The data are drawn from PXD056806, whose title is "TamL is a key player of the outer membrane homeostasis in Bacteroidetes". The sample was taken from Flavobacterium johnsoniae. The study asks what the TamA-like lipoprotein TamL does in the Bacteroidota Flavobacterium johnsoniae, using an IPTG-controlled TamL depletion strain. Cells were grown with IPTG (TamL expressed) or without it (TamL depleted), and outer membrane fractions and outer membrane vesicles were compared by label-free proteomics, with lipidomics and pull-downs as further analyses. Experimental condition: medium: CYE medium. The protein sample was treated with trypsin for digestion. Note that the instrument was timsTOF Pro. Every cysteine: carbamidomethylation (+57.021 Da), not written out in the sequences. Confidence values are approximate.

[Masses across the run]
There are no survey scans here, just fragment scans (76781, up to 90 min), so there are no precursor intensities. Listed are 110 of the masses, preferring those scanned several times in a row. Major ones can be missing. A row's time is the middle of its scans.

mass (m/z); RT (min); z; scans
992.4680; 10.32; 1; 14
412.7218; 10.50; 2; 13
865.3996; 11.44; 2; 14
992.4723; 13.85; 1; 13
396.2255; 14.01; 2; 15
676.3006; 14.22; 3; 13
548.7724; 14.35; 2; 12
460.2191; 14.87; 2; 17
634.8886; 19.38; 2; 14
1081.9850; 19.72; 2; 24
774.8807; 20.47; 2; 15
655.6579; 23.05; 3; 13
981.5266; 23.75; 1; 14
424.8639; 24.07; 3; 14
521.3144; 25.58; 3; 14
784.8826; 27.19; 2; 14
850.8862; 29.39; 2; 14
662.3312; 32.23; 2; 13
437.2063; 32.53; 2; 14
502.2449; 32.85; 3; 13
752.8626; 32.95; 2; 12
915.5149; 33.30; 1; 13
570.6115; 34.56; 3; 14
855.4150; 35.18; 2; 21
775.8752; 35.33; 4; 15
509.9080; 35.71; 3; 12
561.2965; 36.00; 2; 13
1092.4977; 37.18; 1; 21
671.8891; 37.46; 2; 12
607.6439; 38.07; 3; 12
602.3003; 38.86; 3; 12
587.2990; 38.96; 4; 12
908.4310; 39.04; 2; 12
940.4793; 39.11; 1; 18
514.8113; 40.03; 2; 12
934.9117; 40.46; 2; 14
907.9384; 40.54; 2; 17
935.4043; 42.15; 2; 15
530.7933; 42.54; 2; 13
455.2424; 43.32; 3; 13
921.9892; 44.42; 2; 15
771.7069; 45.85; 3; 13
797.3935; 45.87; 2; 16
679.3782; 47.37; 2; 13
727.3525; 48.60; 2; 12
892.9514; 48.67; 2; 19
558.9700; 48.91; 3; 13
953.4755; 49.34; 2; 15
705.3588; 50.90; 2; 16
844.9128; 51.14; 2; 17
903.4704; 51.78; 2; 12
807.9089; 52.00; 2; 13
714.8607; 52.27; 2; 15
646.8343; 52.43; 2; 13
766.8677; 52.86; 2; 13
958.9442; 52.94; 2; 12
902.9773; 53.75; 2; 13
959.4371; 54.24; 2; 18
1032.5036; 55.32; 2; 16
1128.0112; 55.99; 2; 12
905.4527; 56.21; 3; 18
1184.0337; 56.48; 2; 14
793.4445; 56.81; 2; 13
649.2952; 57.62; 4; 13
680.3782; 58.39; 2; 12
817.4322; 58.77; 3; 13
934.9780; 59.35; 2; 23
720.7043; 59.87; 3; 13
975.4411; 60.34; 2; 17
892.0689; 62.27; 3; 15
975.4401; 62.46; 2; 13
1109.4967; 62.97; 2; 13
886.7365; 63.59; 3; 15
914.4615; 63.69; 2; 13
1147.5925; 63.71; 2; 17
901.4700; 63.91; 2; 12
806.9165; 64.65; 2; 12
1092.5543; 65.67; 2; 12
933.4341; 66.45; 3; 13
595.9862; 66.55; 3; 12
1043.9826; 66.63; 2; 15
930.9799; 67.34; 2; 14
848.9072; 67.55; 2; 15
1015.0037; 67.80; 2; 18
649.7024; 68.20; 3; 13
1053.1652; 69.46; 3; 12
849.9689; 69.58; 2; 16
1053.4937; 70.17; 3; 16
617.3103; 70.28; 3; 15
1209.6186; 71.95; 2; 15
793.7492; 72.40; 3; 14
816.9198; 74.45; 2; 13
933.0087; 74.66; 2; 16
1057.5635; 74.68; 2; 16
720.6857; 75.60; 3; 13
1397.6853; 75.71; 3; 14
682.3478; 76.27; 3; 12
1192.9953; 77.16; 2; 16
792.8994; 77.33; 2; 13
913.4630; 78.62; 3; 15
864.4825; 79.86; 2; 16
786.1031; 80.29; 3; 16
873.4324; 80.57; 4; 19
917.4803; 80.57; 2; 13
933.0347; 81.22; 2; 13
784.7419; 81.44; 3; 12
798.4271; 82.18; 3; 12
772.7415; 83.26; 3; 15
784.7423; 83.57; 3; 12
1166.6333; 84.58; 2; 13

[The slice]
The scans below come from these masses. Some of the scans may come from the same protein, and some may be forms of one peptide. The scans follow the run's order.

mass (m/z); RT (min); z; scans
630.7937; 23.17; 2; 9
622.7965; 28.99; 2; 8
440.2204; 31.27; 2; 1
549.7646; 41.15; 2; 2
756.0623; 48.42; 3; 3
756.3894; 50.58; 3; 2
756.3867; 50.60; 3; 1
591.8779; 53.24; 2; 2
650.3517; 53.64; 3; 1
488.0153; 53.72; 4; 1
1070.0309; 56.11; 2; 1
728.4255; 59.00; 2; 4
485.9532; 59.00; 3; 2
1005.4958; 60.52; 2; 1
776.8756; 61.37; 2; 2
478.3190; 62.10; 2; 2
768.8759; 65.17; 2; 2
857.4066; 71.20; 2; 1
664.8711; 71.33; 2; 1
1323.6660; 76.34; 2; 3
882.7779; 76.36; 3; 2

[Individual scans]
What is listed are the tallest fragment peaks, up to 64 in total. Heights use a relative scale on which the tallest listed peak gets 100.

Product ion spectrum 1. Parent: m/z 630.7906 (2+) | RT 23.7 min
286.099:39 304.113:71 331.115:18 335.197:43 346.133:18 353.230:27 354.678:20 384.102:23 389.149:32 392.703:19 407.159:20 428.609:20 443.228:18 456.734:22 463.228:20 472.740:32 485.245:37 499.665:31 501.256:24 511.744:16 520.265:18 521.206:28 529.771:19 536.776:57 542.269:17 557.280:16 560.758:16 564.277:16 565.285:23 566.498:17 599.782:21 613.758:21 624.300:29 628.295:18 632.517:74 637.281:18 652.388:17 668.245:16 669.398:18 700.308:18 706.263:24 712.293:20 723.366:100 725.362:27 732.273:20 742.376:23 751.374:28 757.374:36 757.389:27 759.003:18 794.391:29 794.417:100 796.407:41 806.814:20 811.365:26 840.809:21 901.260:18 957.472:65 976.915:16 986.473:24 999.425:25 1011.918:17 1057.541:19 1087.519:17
Ions assigned: y6 = 624.30; y7 +V = 723.37; y8 +A = 794.42; y9 +Y = 957.47; b3 +SSE = 304.11; b6 +YAV = 637.28; b3-H2O = 286.10; internal M(ox)SAT = 407.16
Leading candidate: SSEYAVM(ox)SATAK - high, 90%
Source protein: RND efflux system, outer membrane lipoprotein, NodT family (Fjoh_3226, A5FEY6)

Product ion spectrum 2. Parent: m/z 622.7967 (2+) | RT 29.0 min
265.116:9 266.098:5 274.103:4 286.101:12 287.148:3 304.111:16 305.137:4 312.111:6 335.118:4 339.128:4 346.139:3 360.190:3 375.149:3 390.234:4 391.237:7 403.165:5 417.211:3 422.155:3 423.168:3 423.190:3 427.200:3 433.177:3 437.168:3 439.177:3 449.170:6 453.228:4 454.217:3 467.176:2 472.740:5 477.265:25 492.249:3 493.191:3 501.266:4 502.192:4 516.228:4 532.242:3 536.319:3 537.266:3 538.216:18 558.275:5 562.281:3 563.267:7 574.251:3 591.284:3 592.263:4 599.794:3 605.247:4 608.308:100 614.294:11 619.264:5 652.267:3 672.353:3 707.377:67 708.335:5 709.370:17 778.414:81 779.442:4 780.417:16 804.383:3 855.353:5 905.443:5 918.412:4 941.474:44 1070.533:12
Compared with scan 1, this peptide measures about 15.99 Da lighter. Shared peaks include that scan's b3. Shifted by that mass: scan 1's y6 to 608.31, y7 to 707.38, y8 to 778.41, y9 to 941.47.
Ions assigned: y4 = 390.23; y5 +S = 477.27; y6 +M = 608.31; y7 +V = 707.38; y8 +A = 778.41; y9 +Y = 941.47; y10 +E = 1070.53; b3 +SSE = 304.11; b4 +Y = 467.18; b5 +A = 538.22; b8 +VMS = 855.35; y6-NH3 = 591.28; b3-H2O = 286.10; b4-H2O = 449.17; b6-H2O = 619.26
Leading candidate: SSEYAVMSATAK - very high, 99%
Source protein: RND efflux system, outer membrane lipoprotein, NodT family (Fjoh_3226, A5FEY6)

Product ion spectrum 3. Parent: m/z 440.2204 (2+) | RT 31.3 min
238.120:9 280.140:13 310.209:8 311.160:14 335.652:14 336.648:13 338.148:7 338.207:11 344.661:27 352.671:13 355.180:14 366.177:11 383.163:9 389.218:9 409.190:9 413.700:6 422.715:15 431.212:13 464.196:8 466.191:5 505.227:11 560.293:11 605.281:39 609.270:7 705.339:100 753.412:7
Ions assigned: nothing assigned
Leading candidate: unidentified

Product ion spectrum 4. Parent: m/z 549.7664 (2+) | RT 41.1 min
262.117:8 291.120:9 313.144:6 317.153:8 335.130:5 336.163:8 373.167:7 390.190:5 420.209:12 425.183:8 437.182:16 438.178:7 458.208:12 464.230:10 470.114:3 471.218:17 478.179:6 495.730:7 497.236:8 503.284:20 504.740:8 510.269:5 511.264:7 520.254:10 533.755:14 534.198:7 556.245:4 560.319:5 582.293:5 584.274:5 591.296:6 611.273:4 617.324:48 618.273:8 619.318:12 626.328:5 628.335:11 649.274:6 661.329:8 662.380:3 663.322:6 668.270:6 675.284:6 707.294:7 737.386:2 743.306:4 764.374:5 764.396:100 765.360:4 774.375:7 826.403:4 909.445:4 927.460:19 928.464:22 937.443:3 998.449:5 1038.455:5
Ions assigned: y4 = 503.28; y5 +N = 617.32; y6 +F = 764.40; y7 +Y = 927.46; y7²⁺ = 464.23; b3 +GNY = 335.13; y3-NH3 = 373.17; y7-H2O = 909.45; internal NYF = 425.18; internal NLNE = 471.22
Leading candidate: GNYFNLNEK - very high, 99%
Source protein: Uncharacterized protein (Fjoh_1662, A5FJB9)

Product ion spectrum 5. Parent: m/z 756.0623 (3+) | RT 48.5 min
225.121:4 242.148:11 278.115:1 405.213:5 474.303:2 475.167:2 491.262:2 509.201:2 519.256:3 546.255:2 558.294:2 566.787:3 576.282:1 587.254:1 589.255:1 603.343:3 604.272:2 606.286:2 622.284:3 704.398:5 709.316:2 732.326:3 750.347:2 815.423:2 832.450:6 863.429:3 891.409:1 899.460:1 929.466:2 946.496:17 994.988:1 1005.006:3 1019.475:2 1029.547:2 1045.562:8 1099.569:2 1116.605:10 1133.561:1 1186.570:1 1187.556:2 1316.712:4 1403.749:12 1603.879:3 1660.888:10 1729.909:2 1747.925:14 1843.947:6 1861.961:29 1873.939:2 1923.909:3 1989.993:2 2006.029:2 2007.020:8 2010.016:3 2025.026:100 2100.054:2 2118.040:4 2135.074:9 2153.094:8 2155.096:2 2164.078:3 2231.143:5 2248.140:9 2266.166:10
Ions assigned: y4 = 474.30; y5 +E = 603.34; y6 +T = 704.40; y7 +Q = 832.45; y8 +N = 946.50; y9 +V = 1045.56; y10 +A = 1116.61; y12 +SL = 1316.71; y13 +S = 1403.75; y15 +SI = 1603.88; y16 +G = 1660.89; y17 +S = 1747.93; y18 +N = 1861.96; y19 +Y = 2025.03; y20 +Q = 2153.09; b2 +LQ = 242.15; b3 +Y = 405.21; b4 +N = 519.26; b5 +S = 606.29; b7 +GS = 750.35; b8 +I = 863.43; y7-NH3 = 815.42; y8-NH3 = 929.47; y10-NH3 = 1099.57; y17-H2O = 1729.91; y18-H2O = 1843.95; y19-H2O = 2007.02; y20-H2O = 2135.07; b2-NH3 = 225.12; b5-NH3 = 589.26; b7-H2O = 732.33; b10-H2O = 1019.48; b11-NH3 = 1133.56; a4 = 491.26; precursor = 2266.17; internal YN = 278.12
Leading candidate: LQYNSGSISSLAVNQTEAQKK - very high, 99%
Source protein: RND efflux system, outer membrane lipoprotein, NodT family (Fjoh_3226, A5FEY6)

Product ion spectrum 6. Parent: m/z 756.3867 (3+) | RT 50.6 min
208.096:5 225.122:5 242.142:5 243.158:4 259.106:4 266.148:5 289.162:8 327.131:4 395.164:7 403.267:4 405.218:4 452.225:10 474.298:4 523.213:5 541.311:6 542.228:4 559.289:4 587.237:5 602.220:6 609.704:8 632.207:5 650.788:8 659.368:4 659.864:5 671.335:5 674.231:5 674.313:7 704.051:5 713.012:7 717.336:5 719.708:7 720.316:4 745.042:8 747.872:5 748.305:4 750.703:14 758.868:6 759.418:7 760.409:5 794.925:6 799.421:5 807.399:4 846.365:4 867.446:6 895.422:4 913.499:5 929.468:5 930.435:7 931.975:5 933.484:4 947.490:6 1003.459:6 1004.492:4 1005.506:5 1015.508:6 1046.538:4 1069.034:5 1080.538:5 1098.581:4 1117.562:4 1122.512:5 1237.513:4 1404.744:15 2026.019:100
Against scan 5, the neutral mass is about 0.97 Da heavier. Recurring here: that scan's b3 and y4. Moved by the same mass: scan 5's y8 to 947.49, y9 to 1046.54, y13 to 1404.74, y19 to 2026.02.
Ions assigned: y3 +QKK = 403.27; y4 +A = 474.30; y8 = 947.49; y9 +V = 1046.54; y10²⁺ +A = 559.29; y13 +SSL = 1404.74; y14²⁺ +I = 759.42; y18²⁺ = 931.98; y19 +Y = 2026.02; b3 +LQY = 405.22; y8-H2O = 929.47; y8-NH3 = 930.44; y19-H2O²⁺ = 1004.49; y20-NH3²⁺ = 1069.03; b2-NH3 = 225.12; precursor-NH3³⁺ = 750.70; internal NSG = 259.11
Leading candidate: LQYNSGSISSLAVN(deam)QTEAQKK - low, 55%; else LQYNSGSISSLAVNQ(deam)TEAQKK - very low, 30%
The site of the modification is ambiguous.
Source protein: RND efflux system, outer membrane lipoprotein, NodT family (Fjoh_3226, A5FEY6)

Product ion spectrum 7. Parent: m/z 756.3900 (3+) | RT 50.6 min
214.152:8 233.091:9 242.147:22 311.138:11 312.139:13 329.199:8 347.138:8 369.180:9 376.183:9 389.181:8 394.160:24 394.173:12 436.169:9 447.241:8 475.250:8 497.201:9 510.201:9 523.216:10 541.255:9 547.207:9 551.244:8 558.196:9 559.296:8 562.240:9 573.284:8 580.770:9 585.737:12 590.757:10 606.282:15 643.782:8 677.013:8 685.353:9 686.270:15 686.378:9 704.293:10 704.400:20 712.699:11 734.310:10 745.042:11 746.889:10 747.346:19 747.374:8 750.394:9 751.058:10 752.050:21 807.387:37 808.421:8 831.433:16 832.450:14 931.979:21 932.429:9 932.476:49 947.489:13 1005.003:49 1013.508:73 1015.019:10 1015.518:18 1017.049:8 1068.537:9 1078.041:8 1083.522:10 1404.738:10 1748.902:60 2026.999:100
Relative to scan 5, the neutral mass is about 0.98 Da heavier. Recurring here: scan 5's b2, b5, y6 and y7. Shifted by that mass: scan 5's y8 to 947.49, y13 to 1404.74, y17 to 1748.90.
Ions assigned: y6 = 704.40; y7 +Q = 832.45; y8 +N(deam) = 947.49; y10²⁺ +AV = 559.30; y13 +SSL = 1404.74; y16²⁺ +GSI = 831.43; y17 +S = 1748.90; y18²⁺ +N = 931.98; y19²⁺ +Y = 1013.51; b2 +LQ = 242.15; b5 +YNS = 606.28; y6-H2O = 686.38; y19-NH3²⁺ = 1005.00; y20-H2O²⁺ = 1068.54; b9-H2O = 932.43; a2 = 214.15; precursor-H2O³⁺ = 750.39
Leading candidate: LQYNSGSISSLAVN(deam)QTEAQKK - high, 90%
Source protein: RND efflux system, outer membrane lipoprotein, NodT family (Fjoh_3226, A5FEY6)

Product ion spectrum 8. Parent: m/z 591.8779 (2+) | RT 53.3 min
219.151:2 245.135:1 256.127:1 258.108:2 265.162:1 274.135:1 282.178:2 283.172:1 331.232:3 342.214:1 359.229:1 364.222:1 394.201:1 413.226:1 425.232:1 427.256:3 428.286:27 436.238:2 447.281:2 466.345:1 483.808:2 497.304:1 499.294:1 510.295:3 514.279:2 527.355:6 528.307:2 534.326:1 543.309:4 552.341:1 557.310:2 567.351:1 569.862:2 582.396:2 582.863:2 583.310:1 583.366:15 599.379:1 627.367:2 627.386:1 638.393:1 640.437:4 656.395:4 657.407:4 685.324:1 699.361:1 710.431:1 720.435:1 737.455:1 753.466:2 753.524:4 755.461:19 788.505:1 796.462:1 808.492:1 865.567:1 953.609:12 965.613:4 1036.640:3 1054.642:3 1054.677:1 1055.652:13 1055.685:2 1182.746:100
Ions assigned: y3 +LAK = 331.23; y4 +P = 428.29; y5 +V = 527.36; y6 +L = 640.44; y7 +L = 753.52; y9 +AE = 953.61; y10 +T = 1054.64; b5 = 543.31; b6 +L = 656.40; b7 +V = 755.46; b9 +PL = 965.61; b10 +A = 1036.64; b3-H2O = 283.17; b6-H2O = 638.39; b7-H2O = 737.46; precursor-H2O²⁺ = 582.86; precursor-NH3²⁺ = 583.37; precursor = 1182.75; internal AELL = 427.26
Leading candidate: KTAELLVPLAK - very high, 99%
Source protein: RND efflux system, outer membrane lipoprotein, NodT family (Fjoh_3226, A5FEY6)

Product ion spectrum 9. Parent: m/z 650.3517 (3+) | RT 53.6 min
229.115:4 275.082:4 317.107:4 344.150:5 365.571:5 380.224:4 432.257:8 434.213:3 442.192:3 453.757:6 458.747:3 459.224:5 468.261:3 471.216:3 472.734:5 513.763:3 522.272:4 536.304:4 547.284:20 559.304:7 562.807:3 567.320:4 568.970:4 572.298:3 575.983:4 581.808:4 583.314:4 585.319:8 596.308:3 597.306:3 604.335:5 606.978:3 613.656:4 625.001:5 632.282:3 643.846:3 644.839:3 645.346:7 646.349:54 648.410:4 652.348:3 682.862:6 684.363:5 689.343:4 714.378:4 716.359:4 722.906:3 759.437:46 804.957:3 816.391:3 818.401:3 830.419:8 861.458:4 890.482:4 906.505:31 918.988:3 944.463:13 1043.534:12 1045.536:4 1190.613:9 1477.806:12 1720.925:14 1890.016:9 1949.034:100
Ions assigned: y3 +KER = 432.26; y4 +D = 547.28; y5 +V = 646.35; y6 +I = 759.44; y6²⁺ = 380.22; y7 +F = 906.51; y7²⁺ = 453.76; y12²⁺ = 682.86; y13 +L = 1477.81; y15 +DK = 1720.93; b2 +LD = 229.12; b3 +D = 344.15; b5 +KL = 585.32; b8 +GTS = 830.42; b9 +N = 944.46; b9²⁺ = 472.73; b10 +V = 1043.53; b10²⁺ = 522.27; b11 +F = 1190.61; b12²⁺ +I = 652.35; y11-H2O²⁺ = 645.35; b5-H2O = 567.32; b10-NH3²⁺ = 513.76; b12-NH3²⁺ = 643.85; precursor = 1949.03
Leading candidate: LDDKLGTSNVFIVDKER - very high, 99%
Source protein: Uncharacterized protein (Fjoh_1662, A5FJB9)

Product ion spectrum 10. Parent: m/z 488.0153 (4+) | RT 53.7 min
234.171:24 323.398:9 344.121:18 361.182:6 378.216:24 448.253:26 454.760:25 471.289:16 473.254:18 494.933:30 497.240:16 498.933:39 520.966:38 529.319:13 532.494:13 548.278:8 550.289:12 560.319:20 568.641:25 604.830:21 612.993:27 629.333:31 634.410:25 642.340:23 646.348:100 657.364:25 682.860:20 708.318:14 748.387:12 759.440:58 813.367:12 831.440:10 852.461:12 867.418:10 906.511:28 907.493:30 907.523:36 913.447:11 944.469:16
The same neutral mass as scan 9, in a different charge state and at about the same time. Recurring here: scan 9's b9, y5, y6, y7 and y12²⁺.
Ions assigned: y5 = 646.35; y6 +I = 759.44; y7 +F = 906.51; y9²⁺ +NV = 560.32; y12²⁺ +GTS = 682.86; b6 = 642.34; b9 +TSN = 944.47; y5-NH3 = 629.33; y15-NH3²⁺ = 852.46
Leading candidate: LDDKLGTSNVFIVDKER - high, 90%
Source protein: Uncharacterized protein (Fjoh_1662, A5FJB9)

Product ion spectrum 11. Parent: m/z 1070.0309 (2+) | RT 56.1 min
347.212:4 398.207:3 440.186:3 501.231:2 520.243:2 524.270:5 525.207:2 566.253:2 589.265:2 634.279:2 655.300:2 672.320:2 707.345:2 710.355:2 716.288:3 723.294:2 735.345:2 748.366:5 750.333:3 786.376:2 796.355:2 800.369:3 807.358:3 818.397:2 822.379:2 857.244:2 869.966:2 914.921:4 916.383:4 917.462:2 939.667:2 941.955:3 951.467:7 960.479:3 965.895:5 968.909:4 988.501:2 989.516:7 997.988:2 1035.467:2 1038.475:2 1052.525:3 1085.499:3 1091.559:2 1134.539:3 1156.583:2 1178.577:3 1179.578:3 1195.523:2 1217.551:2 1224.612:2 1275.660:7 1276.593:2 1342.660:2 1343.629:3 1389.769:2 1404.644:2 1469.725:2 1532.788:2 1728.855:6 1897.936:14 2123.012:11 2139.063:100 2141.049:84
Ions assigned: y7 = 818.40; y8 +V = 917.46; y9 +A = 988.50; y12 +SSL = 1275.66; y15 +GSI = 1532.79; y18 +YN(deam)S = 1897.94; b4 = 520.24; b10 = 1038.48; b5-H2O = 589.27; b11-NH3 = 1134.54; precursor = 2139.06
Leading candidate: LQYN(deam)SGSISSLAVNQTEAQK - high, 85%
Source protein: RND efflux system, outer membrane lipoprotein, NodT family (Fjoh_3226, A5FEY6)

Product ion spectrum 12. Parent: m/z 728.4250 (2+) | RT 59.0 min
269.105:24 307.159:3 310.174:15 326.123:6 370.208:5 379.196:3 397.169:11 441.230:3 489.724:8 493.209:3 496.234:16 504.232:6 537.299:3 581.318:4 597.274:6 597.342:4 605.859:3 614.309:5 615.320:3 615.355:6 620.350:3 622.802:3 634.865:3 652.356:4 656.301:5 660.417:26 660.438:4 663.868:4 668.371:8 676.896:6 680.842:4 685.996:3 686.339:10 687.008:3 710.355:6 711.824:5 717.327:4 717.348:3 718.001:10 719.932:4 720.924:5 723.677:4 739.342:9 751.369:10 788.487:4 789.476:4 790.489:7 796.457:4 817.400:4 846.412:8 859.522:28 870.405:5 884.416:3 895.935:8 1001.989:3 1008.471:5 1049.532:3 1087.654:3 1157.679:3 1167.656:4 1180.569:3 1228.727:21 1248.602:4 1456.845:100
Ions assigned: y5 = 660.42; y6 +Q = 788.49; y7 +A = 859.52; y10 +ANL = 1157.68; y11 +A = 1228.73; b4 = 370.21; b6 +NL = 597.34; b7 +A = 668.37
Leading candidate: NIAANLAQPIFRK - very high, 99%
Source protein: RND efflux system, outer membrane lipoprotein, NodT family (Fjoh_3226, A5FEY6)

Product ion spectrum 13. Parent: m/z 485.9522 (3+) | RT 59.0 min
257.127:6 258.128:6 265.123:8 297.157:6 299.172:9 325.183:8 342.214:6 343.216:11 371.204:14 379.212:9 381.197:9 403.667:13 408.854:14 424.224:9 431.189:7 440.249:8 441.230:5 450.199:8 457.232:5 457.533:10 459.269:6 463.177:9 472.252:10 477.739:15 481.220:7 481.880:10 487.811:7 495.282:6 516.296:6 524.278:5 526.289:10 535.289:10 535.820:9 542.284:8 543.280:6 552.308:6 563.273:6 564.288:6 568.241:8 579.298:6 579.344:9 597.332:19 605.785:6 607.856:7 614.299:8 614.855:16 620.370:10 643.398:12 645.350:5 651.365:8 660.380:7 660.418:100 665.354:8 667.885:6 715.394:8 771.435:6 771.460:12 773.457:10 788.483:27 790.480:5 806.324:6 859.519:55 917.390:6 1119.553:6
Same neutral mass as scan 12, at another charge and at about the same time. Recurring here: scan 12's b6, y5, y6 and y7.
Ions assigned: y5 = 660.42; y6 +Q = 788.48; y7 +A = 859.52; y10²⁺ +ANL = 579.34; y11²⁺ +A = 614.86; b3 +NIA = 299.17; b6 +ANL = 597.33; y5-NH3 = 643.40; y6-NH3 = 771.46; internal AAN = 257.13; internal AQP = 297.16
Leading candidate: NIAANLAQPIFRK - high, 90%
Source protein: RND efflux system, outer membrane lipoprotein, NodT family (Fjoh_3226, A5FEY6)

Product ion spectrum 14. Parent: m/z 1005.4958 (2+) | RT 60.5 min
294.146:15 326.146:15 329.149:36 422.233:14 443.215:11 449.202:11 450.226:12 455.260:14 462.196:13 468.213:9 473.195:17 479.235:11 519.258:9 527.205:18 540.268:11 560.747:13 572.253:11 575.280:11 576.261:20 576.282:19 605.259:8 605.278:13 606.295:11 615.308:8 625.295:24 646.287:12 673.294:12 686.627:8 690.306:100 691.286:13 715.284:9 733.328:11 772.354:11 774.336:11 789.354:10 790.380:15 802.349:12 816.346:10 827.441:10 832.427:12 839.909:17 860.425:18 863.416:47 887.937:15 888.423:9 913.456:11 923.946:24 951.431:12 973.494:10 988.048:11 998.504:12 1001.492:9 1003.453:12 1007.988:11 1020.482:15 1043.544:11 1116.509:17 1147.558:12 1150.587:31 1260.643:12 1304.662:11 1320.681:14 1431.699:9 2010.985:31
Compared with scan 5, this peptide measures about 256.19 Da lighter. Shared peaks include scan 5's b4, b5 and b8. Moved by the same mass: that scan's y7 to 576.26 (y5 here), y8 to 690.31 (y6 here), y10 to 860.43 (y8 here), y13 to 1147.56 (y11 here).
Ions assigned: y5 = 576.26; y6 +N = 690.31; y8 +AV = 860.43; y9 +L = 973.49; y11 +SS = 1147.56; y12 +I = 1260.64; b4 = 519.26; b5 +S = 606.30; b8 +GSI = 863.42; b11 +SSL = 1150.59; b13 +AV = 1320.68; y3-H2O = 329.15; y7-NH3 = 772.35; b6-NH3 = 646.29; b7-NH3 = 733.33; b10-NH3 = 1020.48
Leading candidate: LQYNSGSISSLAVNQTEAQ - high, 90%
Source protein: RND efflux system, outer membrane lipoprotein, NodT family (Fjoh_3226, A5FEY6)

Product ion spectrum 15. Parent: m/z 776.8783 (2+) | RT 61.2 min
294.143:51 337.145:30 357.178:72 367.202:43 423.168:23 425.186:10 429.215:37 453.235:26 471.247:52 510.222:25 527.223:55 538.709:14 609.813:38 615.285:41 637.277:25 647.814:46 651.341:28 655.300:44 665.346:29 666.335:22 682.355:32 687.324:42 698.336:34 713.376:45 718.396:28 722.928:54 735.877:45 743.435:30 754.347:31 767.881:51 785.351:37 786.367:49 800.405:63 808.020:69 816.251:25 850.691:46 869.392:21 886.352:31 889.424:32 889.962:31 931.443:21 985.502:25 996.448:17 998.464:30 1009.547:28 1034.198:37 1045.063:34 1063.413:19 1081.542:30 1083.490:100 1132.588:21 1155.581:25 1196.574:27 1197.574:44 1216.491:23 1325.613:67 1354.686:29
Ions assigned: y3 +M(ox)MK = 425.19; y5 +LQ = 666.34; y8 +DNT = 996.45; y9 +S = 1083.49; y10 +L = 1196.57; y11 +E = 1325.61; b3 +NIE = 357.18; b7 = 786.37; b4-NH3 = 453.24; b6-NH3 = 655.30; b8-H2O = 869.39; precursor-H2O²⁺ = 767.88
Leading candidate: NIELSDNTLQM(ox)MK - low, 50%; else NIELSDNTLQMM(ox)K - low, 40%
The site of the modification is ambiguous.
Source protein: RND efflux system, outer membrane lipoprotein, NodT family (Fjoh_3226, A5FEY6)

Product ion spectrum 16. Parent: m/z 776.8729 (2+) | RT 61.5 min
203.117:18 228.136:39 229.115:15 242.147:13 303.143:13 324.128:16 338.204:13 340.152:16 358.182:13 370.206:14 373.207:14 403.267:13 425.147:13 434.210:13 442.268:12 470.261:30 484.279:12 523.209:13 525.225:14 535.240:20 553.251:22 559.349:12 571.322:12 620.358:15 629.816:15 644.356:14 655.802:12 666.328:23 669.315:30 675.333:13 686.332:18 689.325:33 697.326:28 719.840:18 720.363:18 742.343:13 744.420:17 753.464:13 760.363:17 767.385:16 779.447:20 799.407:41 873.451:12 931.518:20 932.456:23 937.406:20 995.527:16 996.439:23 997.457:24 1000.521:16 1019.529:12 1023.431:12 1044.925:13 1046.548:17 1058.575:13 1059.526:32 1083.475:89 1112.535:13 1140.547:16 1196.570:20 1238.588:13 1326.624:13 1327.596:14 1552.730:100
Ions assigned: y4 = 553.25; y5 +L = 666.33; y6 +T = 767.39; y8 +DN = 996.44; y9 +S = 1083.48; y10 +L = 1196.57; y12²⁺ +IE = 719.84; b2 +NI = 228.14; b4 +EL = 470.26; y4-H2O = 535.24; y8-CH4SO = 932.46; b3-NH3 = 340.15; a4 = 442.27; precursor = 1552.73
Leading candidate: NIELSDNTLQM(ox)MK - low, 50%; else NIELSDNTLQMM(ox)K - low, 45%
The site of the modification is ambiguous.
Source protein: RND efflux system, outer membrane lipoprotein, NodT family (Fjoh_3226, A5FEY6)

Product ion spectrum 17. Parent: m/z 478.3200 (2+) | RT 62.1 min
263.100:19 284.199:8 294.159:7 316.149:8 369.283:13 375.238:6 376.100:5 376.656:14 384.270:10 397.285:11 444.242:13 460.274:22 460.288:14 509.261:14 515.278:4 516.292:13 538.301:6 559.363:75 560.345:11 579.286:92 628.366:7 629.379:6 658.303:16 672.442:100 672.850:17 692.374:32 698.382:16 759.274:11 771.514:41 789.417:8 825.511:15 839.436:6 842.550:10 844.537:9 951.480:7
Ions assigned: y4 = 460.29; y5 +V = 559.36; y6 +I = 672.44; y7 +V = 771.51; y8 +A = 842.55; b3 +IAV = 284.20; b4 +I = 397.29; y8-NH3 = 825.51
Leading candidate: IAVIVLTAR - very high, 99%
Source protein: DNA-binding response regulator, OmpR family, contains REC and winged-helix (WHTH) domain (SAMN05444388_101308, A0A1M6RA59)

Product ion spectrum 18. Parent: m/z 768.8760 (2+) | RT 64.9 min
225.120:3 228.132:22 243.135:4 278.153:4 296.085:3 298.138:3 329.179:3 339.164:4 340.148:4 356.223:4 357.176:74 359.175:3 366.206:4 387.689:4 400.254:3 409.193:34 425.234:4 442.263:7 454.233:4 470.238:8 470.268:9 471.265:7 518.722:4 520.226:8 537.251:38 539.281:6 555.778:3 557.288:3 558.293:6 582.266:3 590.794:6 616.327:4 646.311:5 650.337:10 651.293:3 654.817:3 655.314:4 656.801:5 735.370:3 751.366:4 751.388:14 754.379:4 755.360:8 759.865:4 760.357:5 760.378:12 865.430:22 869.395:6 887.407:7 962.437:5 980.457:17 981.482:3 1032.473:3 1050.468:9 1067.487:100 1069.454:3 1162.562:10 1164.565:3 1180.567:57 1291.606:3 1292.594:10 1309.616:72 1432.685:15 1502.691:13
Ions assigned: y2 +MK = 278.15; y3 +M = 409.19; y4 +Q = 537.25; y5 +L = 650.34; y6 +T = 751.39; y7 +N = 865.43; y8 +D = 980.46; y9 +S = 1067.49; y10 +L = 1180.57; y10²⁺ = 590.79; y11 +E = 1309.62; y11²⁺ = 655.31; b2 +NI = 228.13; b3 +E = 357.18; b4 +L = 470.27; b5 +S = 557.29; b8 +DNT = 887.41; y4-NH3 = 520.23; y8-H2O = 962.44; y9-NH3 = 1050.47; y10-H2O = 1162.56; y10-NH3²⁺ = 582.27; y11-H2O = 1291.61; y11-NH3 = 1292.59; y11-H2O²⁺ = 646.31; b3-H2O = 339.16; b3-NH3 = 340.15; b5-H2O = 539.28; b8-H2O = 869.40; a3 = 329.18; a4 = 442.26; precursor-H2O²⁺ = 759.87; precursor-NH3²⁺ = 760.36; internal IE = 243.14
Leading candidate: NIELSDNTLQMMK - very high, 99%
Source protein: RND efflux system, outer membrane lipoprotein, NodT family (Fjoh_3226, A5FEY6)

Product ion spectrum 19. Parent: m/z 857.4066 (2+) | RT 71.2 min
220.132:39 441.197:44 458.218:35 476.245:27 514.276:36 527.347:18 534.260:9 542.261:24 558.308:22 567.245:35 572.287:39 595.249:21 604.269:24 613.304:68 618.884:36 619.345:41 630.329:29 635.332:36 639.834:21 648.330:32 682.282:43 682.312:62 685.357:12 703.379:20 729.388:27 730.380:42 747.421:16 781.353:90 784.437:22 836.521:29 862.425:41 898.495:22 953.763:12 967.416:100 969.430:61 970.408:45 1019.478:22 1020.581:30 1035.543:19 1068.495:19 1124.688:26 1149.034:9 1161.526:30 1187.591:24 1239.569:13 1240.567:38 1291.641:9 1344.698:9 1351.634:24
Ions assigned: y5 = 595.25; y6 +S = 682.28; y7 +V = 781.35; y9 +GE = 967.42; y13 = 1351.63; b4 = 476.25; b6 +TA = 648.33; b6-H2O = 630.33; b7-H2O = 729.39; b7-NH3 = 730.38
Leading candidate: QSFITAVGEVSDAM(ox)SR - high, 90%
Source protein: RND efflux system, outer membrane lipoprotein, NodT family (Fjoh_3226, A5FEY6)

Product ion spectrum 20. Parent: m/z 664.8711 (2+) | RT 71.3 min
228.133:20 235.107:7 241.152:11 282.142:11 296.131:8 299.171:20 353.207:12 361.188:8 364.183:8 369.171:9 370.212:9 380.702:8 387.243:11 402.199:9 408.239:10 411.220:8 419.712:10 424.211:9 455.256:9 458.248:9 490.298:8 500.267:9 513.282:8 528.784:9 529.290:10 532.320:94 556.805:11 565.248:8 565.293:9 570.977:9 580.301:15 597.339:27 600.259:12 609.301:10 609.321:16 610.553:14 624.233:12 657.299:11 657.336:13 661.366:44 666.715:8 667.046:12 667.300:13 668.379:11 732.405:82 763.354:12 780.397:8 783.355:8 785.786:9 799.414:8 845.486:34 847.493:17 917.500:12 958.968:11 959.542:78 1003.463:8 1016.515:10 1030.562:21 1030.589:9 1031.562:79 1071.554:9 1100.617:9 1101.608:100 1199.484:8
Relative to scan 13, the neutral mass is about 127.11 Da lighter. The peaks in common include that scan's b3 and b6. Moved by the same mass: that scan's y6 to 661.37 (y5 here), y7 to 732.41 (y6 here).
Ions assigned: y4 = 532.32; y5 +Q(deam) = 661.37; y6 +A = 732.41; y7 +L = 845.49; y8 +N = 959.54; y9 +A = 1030.56; y10 +A = 1101.61; b2 +NI = 228.13; b3 +A = 299.17; b4 +A = 370.21; b6 +NL = 597.34; b7 +A = 668.38; b3-NH3 = 282.14; b6-NH3 = 580.30; b8-NH3 = 780.40
Leading candidate: NIAANLAQ(deam)PIFR - very high, 99%
Source protein: RND efflux system, outer membrane lipoprotein, NodT family (Fjoh_3226, A5FEY6)

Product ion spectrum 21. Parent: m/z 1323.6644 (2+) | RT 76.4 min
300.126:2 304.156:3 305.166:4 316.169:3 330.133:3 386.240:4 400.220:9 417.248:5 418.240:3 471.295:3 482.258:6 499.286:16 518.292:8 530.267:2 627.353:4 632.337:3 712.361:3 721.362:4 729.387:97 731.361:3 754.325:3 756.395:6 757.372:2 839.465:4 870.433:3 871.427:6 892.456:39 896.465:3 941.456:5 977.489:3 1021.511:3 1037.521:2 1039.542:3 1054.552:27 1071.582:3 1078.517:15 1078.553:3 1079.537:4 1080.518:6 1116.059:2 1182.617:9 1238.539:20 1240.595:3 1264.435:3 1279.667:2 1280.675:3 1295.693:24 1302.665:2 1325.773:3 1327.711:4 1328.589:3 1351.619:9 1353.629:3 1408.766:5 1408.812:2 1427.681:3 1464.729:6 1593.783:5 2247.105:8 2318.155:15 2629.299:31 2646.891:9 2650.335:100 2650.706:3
Ions assigned: y2 +ER = 304.16; y3 +I = 417.25; y4 +T = 518.29; y5 +N = 632.34; y6 +P = 729.39; y7 +Y = 892.46; y8 +E = 1021.51; y9 +G = 1078.52; y10 +C = 1238.54; y11 +L = 1351.62; y12 +I = 1464.73; y19 = 2247.11; y20 +A = 2318.16; b4 = 400.22; b5 +V = 499.29; b6 +Q = 627.35; b7 +E = 756.40; b8 +N = 870.43; b9 +A = 941.46; b10 +L = 1054.55; b11 +Q = 1182.62; b12 +I = 1295.69; b13 +L = 1408.77; y6-NH3 = 712.36; b5-NH3 = 482.26; b10-NH3 = 1037.52; a5 = 471.30
Leading candidate: TNIAVQENALQILCGEYPNTIER - very high, 99%
Source protein: RND efflux system, outer membrane lipoprotein, NodT family (Fjoh_3226, A5FEY6)

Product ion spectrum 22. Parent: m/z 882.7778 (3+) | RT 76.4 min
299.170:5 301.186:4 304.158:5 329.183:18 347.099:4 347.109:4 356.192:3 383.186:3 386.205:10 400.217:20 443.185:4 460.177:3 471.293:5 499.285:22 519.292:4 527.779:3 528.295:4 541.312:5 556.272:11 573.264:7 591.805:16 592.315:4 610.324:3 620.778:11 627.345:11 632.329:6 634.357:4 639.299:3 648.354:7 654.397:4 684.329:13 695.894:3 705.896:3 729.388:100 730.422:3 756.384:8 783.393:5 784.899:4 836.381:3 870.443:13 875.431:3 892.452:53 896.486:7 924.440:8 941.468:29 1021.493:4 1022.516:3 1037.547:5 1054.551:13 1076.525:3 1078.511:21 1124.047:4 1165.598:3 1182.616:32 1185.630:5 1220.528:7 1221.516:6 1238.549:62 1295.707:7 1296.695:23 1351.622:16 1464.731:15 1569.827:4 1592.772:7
Same neutral mass as scan 21, at another charge and at about the same time. Shared peaks include that scan's y5, y6, y7, y8, y9, y10, y11 and y12.
Ions assigned: y2 +ER = 304.16; y5 +NTI = 632.33; y6 +P = 729.39; y7 +Y = 892.45; y8 +E = 1021.49; y9 +G = 1078.51; y10 +C = 1238.55; y11 +L = 1351.62; y12 +I = 1464.73; y13 +Q = 1592.77; y19²⁺ = 1124.05; b3 +TNI = 329.18; b4 +A = 400.22; b5 +V = 499.29; b6 +Q = 627.35; b7 +E = 756.38; b8 +N = 870.44; b9 +A = 941.47; b10 +L = 1054.55; b11 +Q = 1182.62; b12 +I = 1295.71; y6-H2O²⁺ = 356.19; y7-NH3 = 875.43; y10-H2O = 1220.53; y10-NH3 = 1221.52; b4-NH3 = 383.19; b6-NH3 = 610.32; b9-NH3 = 924.44; b10-NH3 = 1037.55; b11-NH3 = 1165.60; a3 = 301.19; a5 = 471.29; internal NIA = 299.17; internal CGE = 347.10; internal QENA = 443.19
Leading candidate: TNIAVQENALQILCGEYPNTIER - very high, 99%
Source protein: RND efflux system, outer membrane lipoprotein, NodT family (Fjoh_3226, A5FEY6)

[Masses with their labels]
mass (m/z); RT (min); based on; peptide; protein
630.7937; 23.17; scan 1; SSEYAVM(ox)SATAK; RND efflux system, outer membrane lipoprotein, NodT family (A5FEY6)
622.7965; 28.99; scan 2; SSEYAVMSATAK; RND efflux system, outer membrane lipoprotein, NodT family (A5FEY6)
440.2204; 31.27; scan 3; unknown; -
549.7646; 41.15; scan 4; GNYFNLNEK; Uncharacterized protein (A5FJB9)
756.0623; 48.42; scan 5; LQYNSGSISSLAVNQTEAQKK; RND efflux system, outer membrane lipoprotein, NodT family (A5FEY6)
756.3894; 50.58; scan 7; LQYNSGSISSLAVN(deam)QTEAQKK; RND efflux system, outer membrane lipoprotein, NodT family (A5FEY6)
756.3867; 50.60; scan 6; LQYNSGSISSLAVN(deam)QTEAQKK (site uncertain); RND efflux system, outer membrane lipoprotein, NodT family (A5FEY6)
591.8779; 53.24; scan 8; KTAELLVPLAK; RND efflux system, outer membrane lipoprotein, NodT family (A5FEY6)
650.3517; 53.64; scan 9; LDDKLGTSNVFIVDKER; Uncharacterized protein (A5FJB9)
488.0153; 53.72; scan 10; LDDKLGTSNVFIVDKER; Uncharacterized protein (A5FJB9)
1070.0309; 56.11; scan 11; LQYN(deam)SGSISSLAVNQTEAQK; RND efflux system, outer membrane lipoprotein, NodT family (A5FEY6)
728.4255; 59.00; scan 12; NIAANLAQPIFRK; RND efflux system, outer membrane lipoprotein, NodT family (A5FEY6)
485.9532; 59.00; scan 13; NIAANLAQPIFRK; RND efflux system, outer membrane lipoprotein, NodT family (A5FEY6)
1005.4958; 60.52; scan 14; LQYNSGSISSLAVNQTEAQ; RND efflux system, outer membrane lipoprotein, NodT family (A5FEY6)
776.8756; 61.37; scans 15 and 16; NIELSDNTLQM(ox)MK (site uncertain); RND efflux system, outer membrane lipoprotein, NodT family (A5FEY6)
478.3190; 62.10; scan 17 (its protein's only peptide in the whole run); IAVIVLTAR; DNA-binding response regulator, OmpR family, contains REC and winged-helix (WHTH) domain (A0A1M6RA59) (rests on one peptide)
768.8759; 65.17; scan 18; NIELSDNTLQMMK; RND efflux system, outer membrane lipoprotein, NodT family (A5FEY6)
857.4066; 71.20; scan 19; QSFITAVGEVSDAM(ox)SR; RND efflux system, outer membrane lipoprotein, NodT family (A5FEY6)
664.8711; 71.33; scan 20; NIAANLAQ(deam)PIFR; RND efflux system, outer membrane lipoprotein, NodT family (A5FEY6)
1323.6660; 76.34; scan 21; TNIAVQENALQILCGEYPNTIER; RND efflux system, outer membrane lipoprotein, NodT family (A5FEY6)
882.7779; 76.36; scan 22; TNIAVQENALQILCGEYPNTIER; RND efflux system, outer membrane lipoprotein, NodT family (A5FEY6)

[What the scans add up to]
- Scans 1, 2, 5, 6, 7, 8, 11, 12, 13, 14, 15, 16, 18, 19, 20, 21 and 22: 10 peptides of RND efflux system, outer membrane lipoprotein, NodT family (Fjoh_3226, A5FEY6). These scans cover residues 198-264, 294-305, 343-355 and 378-393 of its 469 residues.
- Scans 4, 9 and 10: 2 peptides of Uncharacterized protein (Fjoh_1662, A5FJB9). These scans cover residues 73-81 and 145-161 of its 218 residues.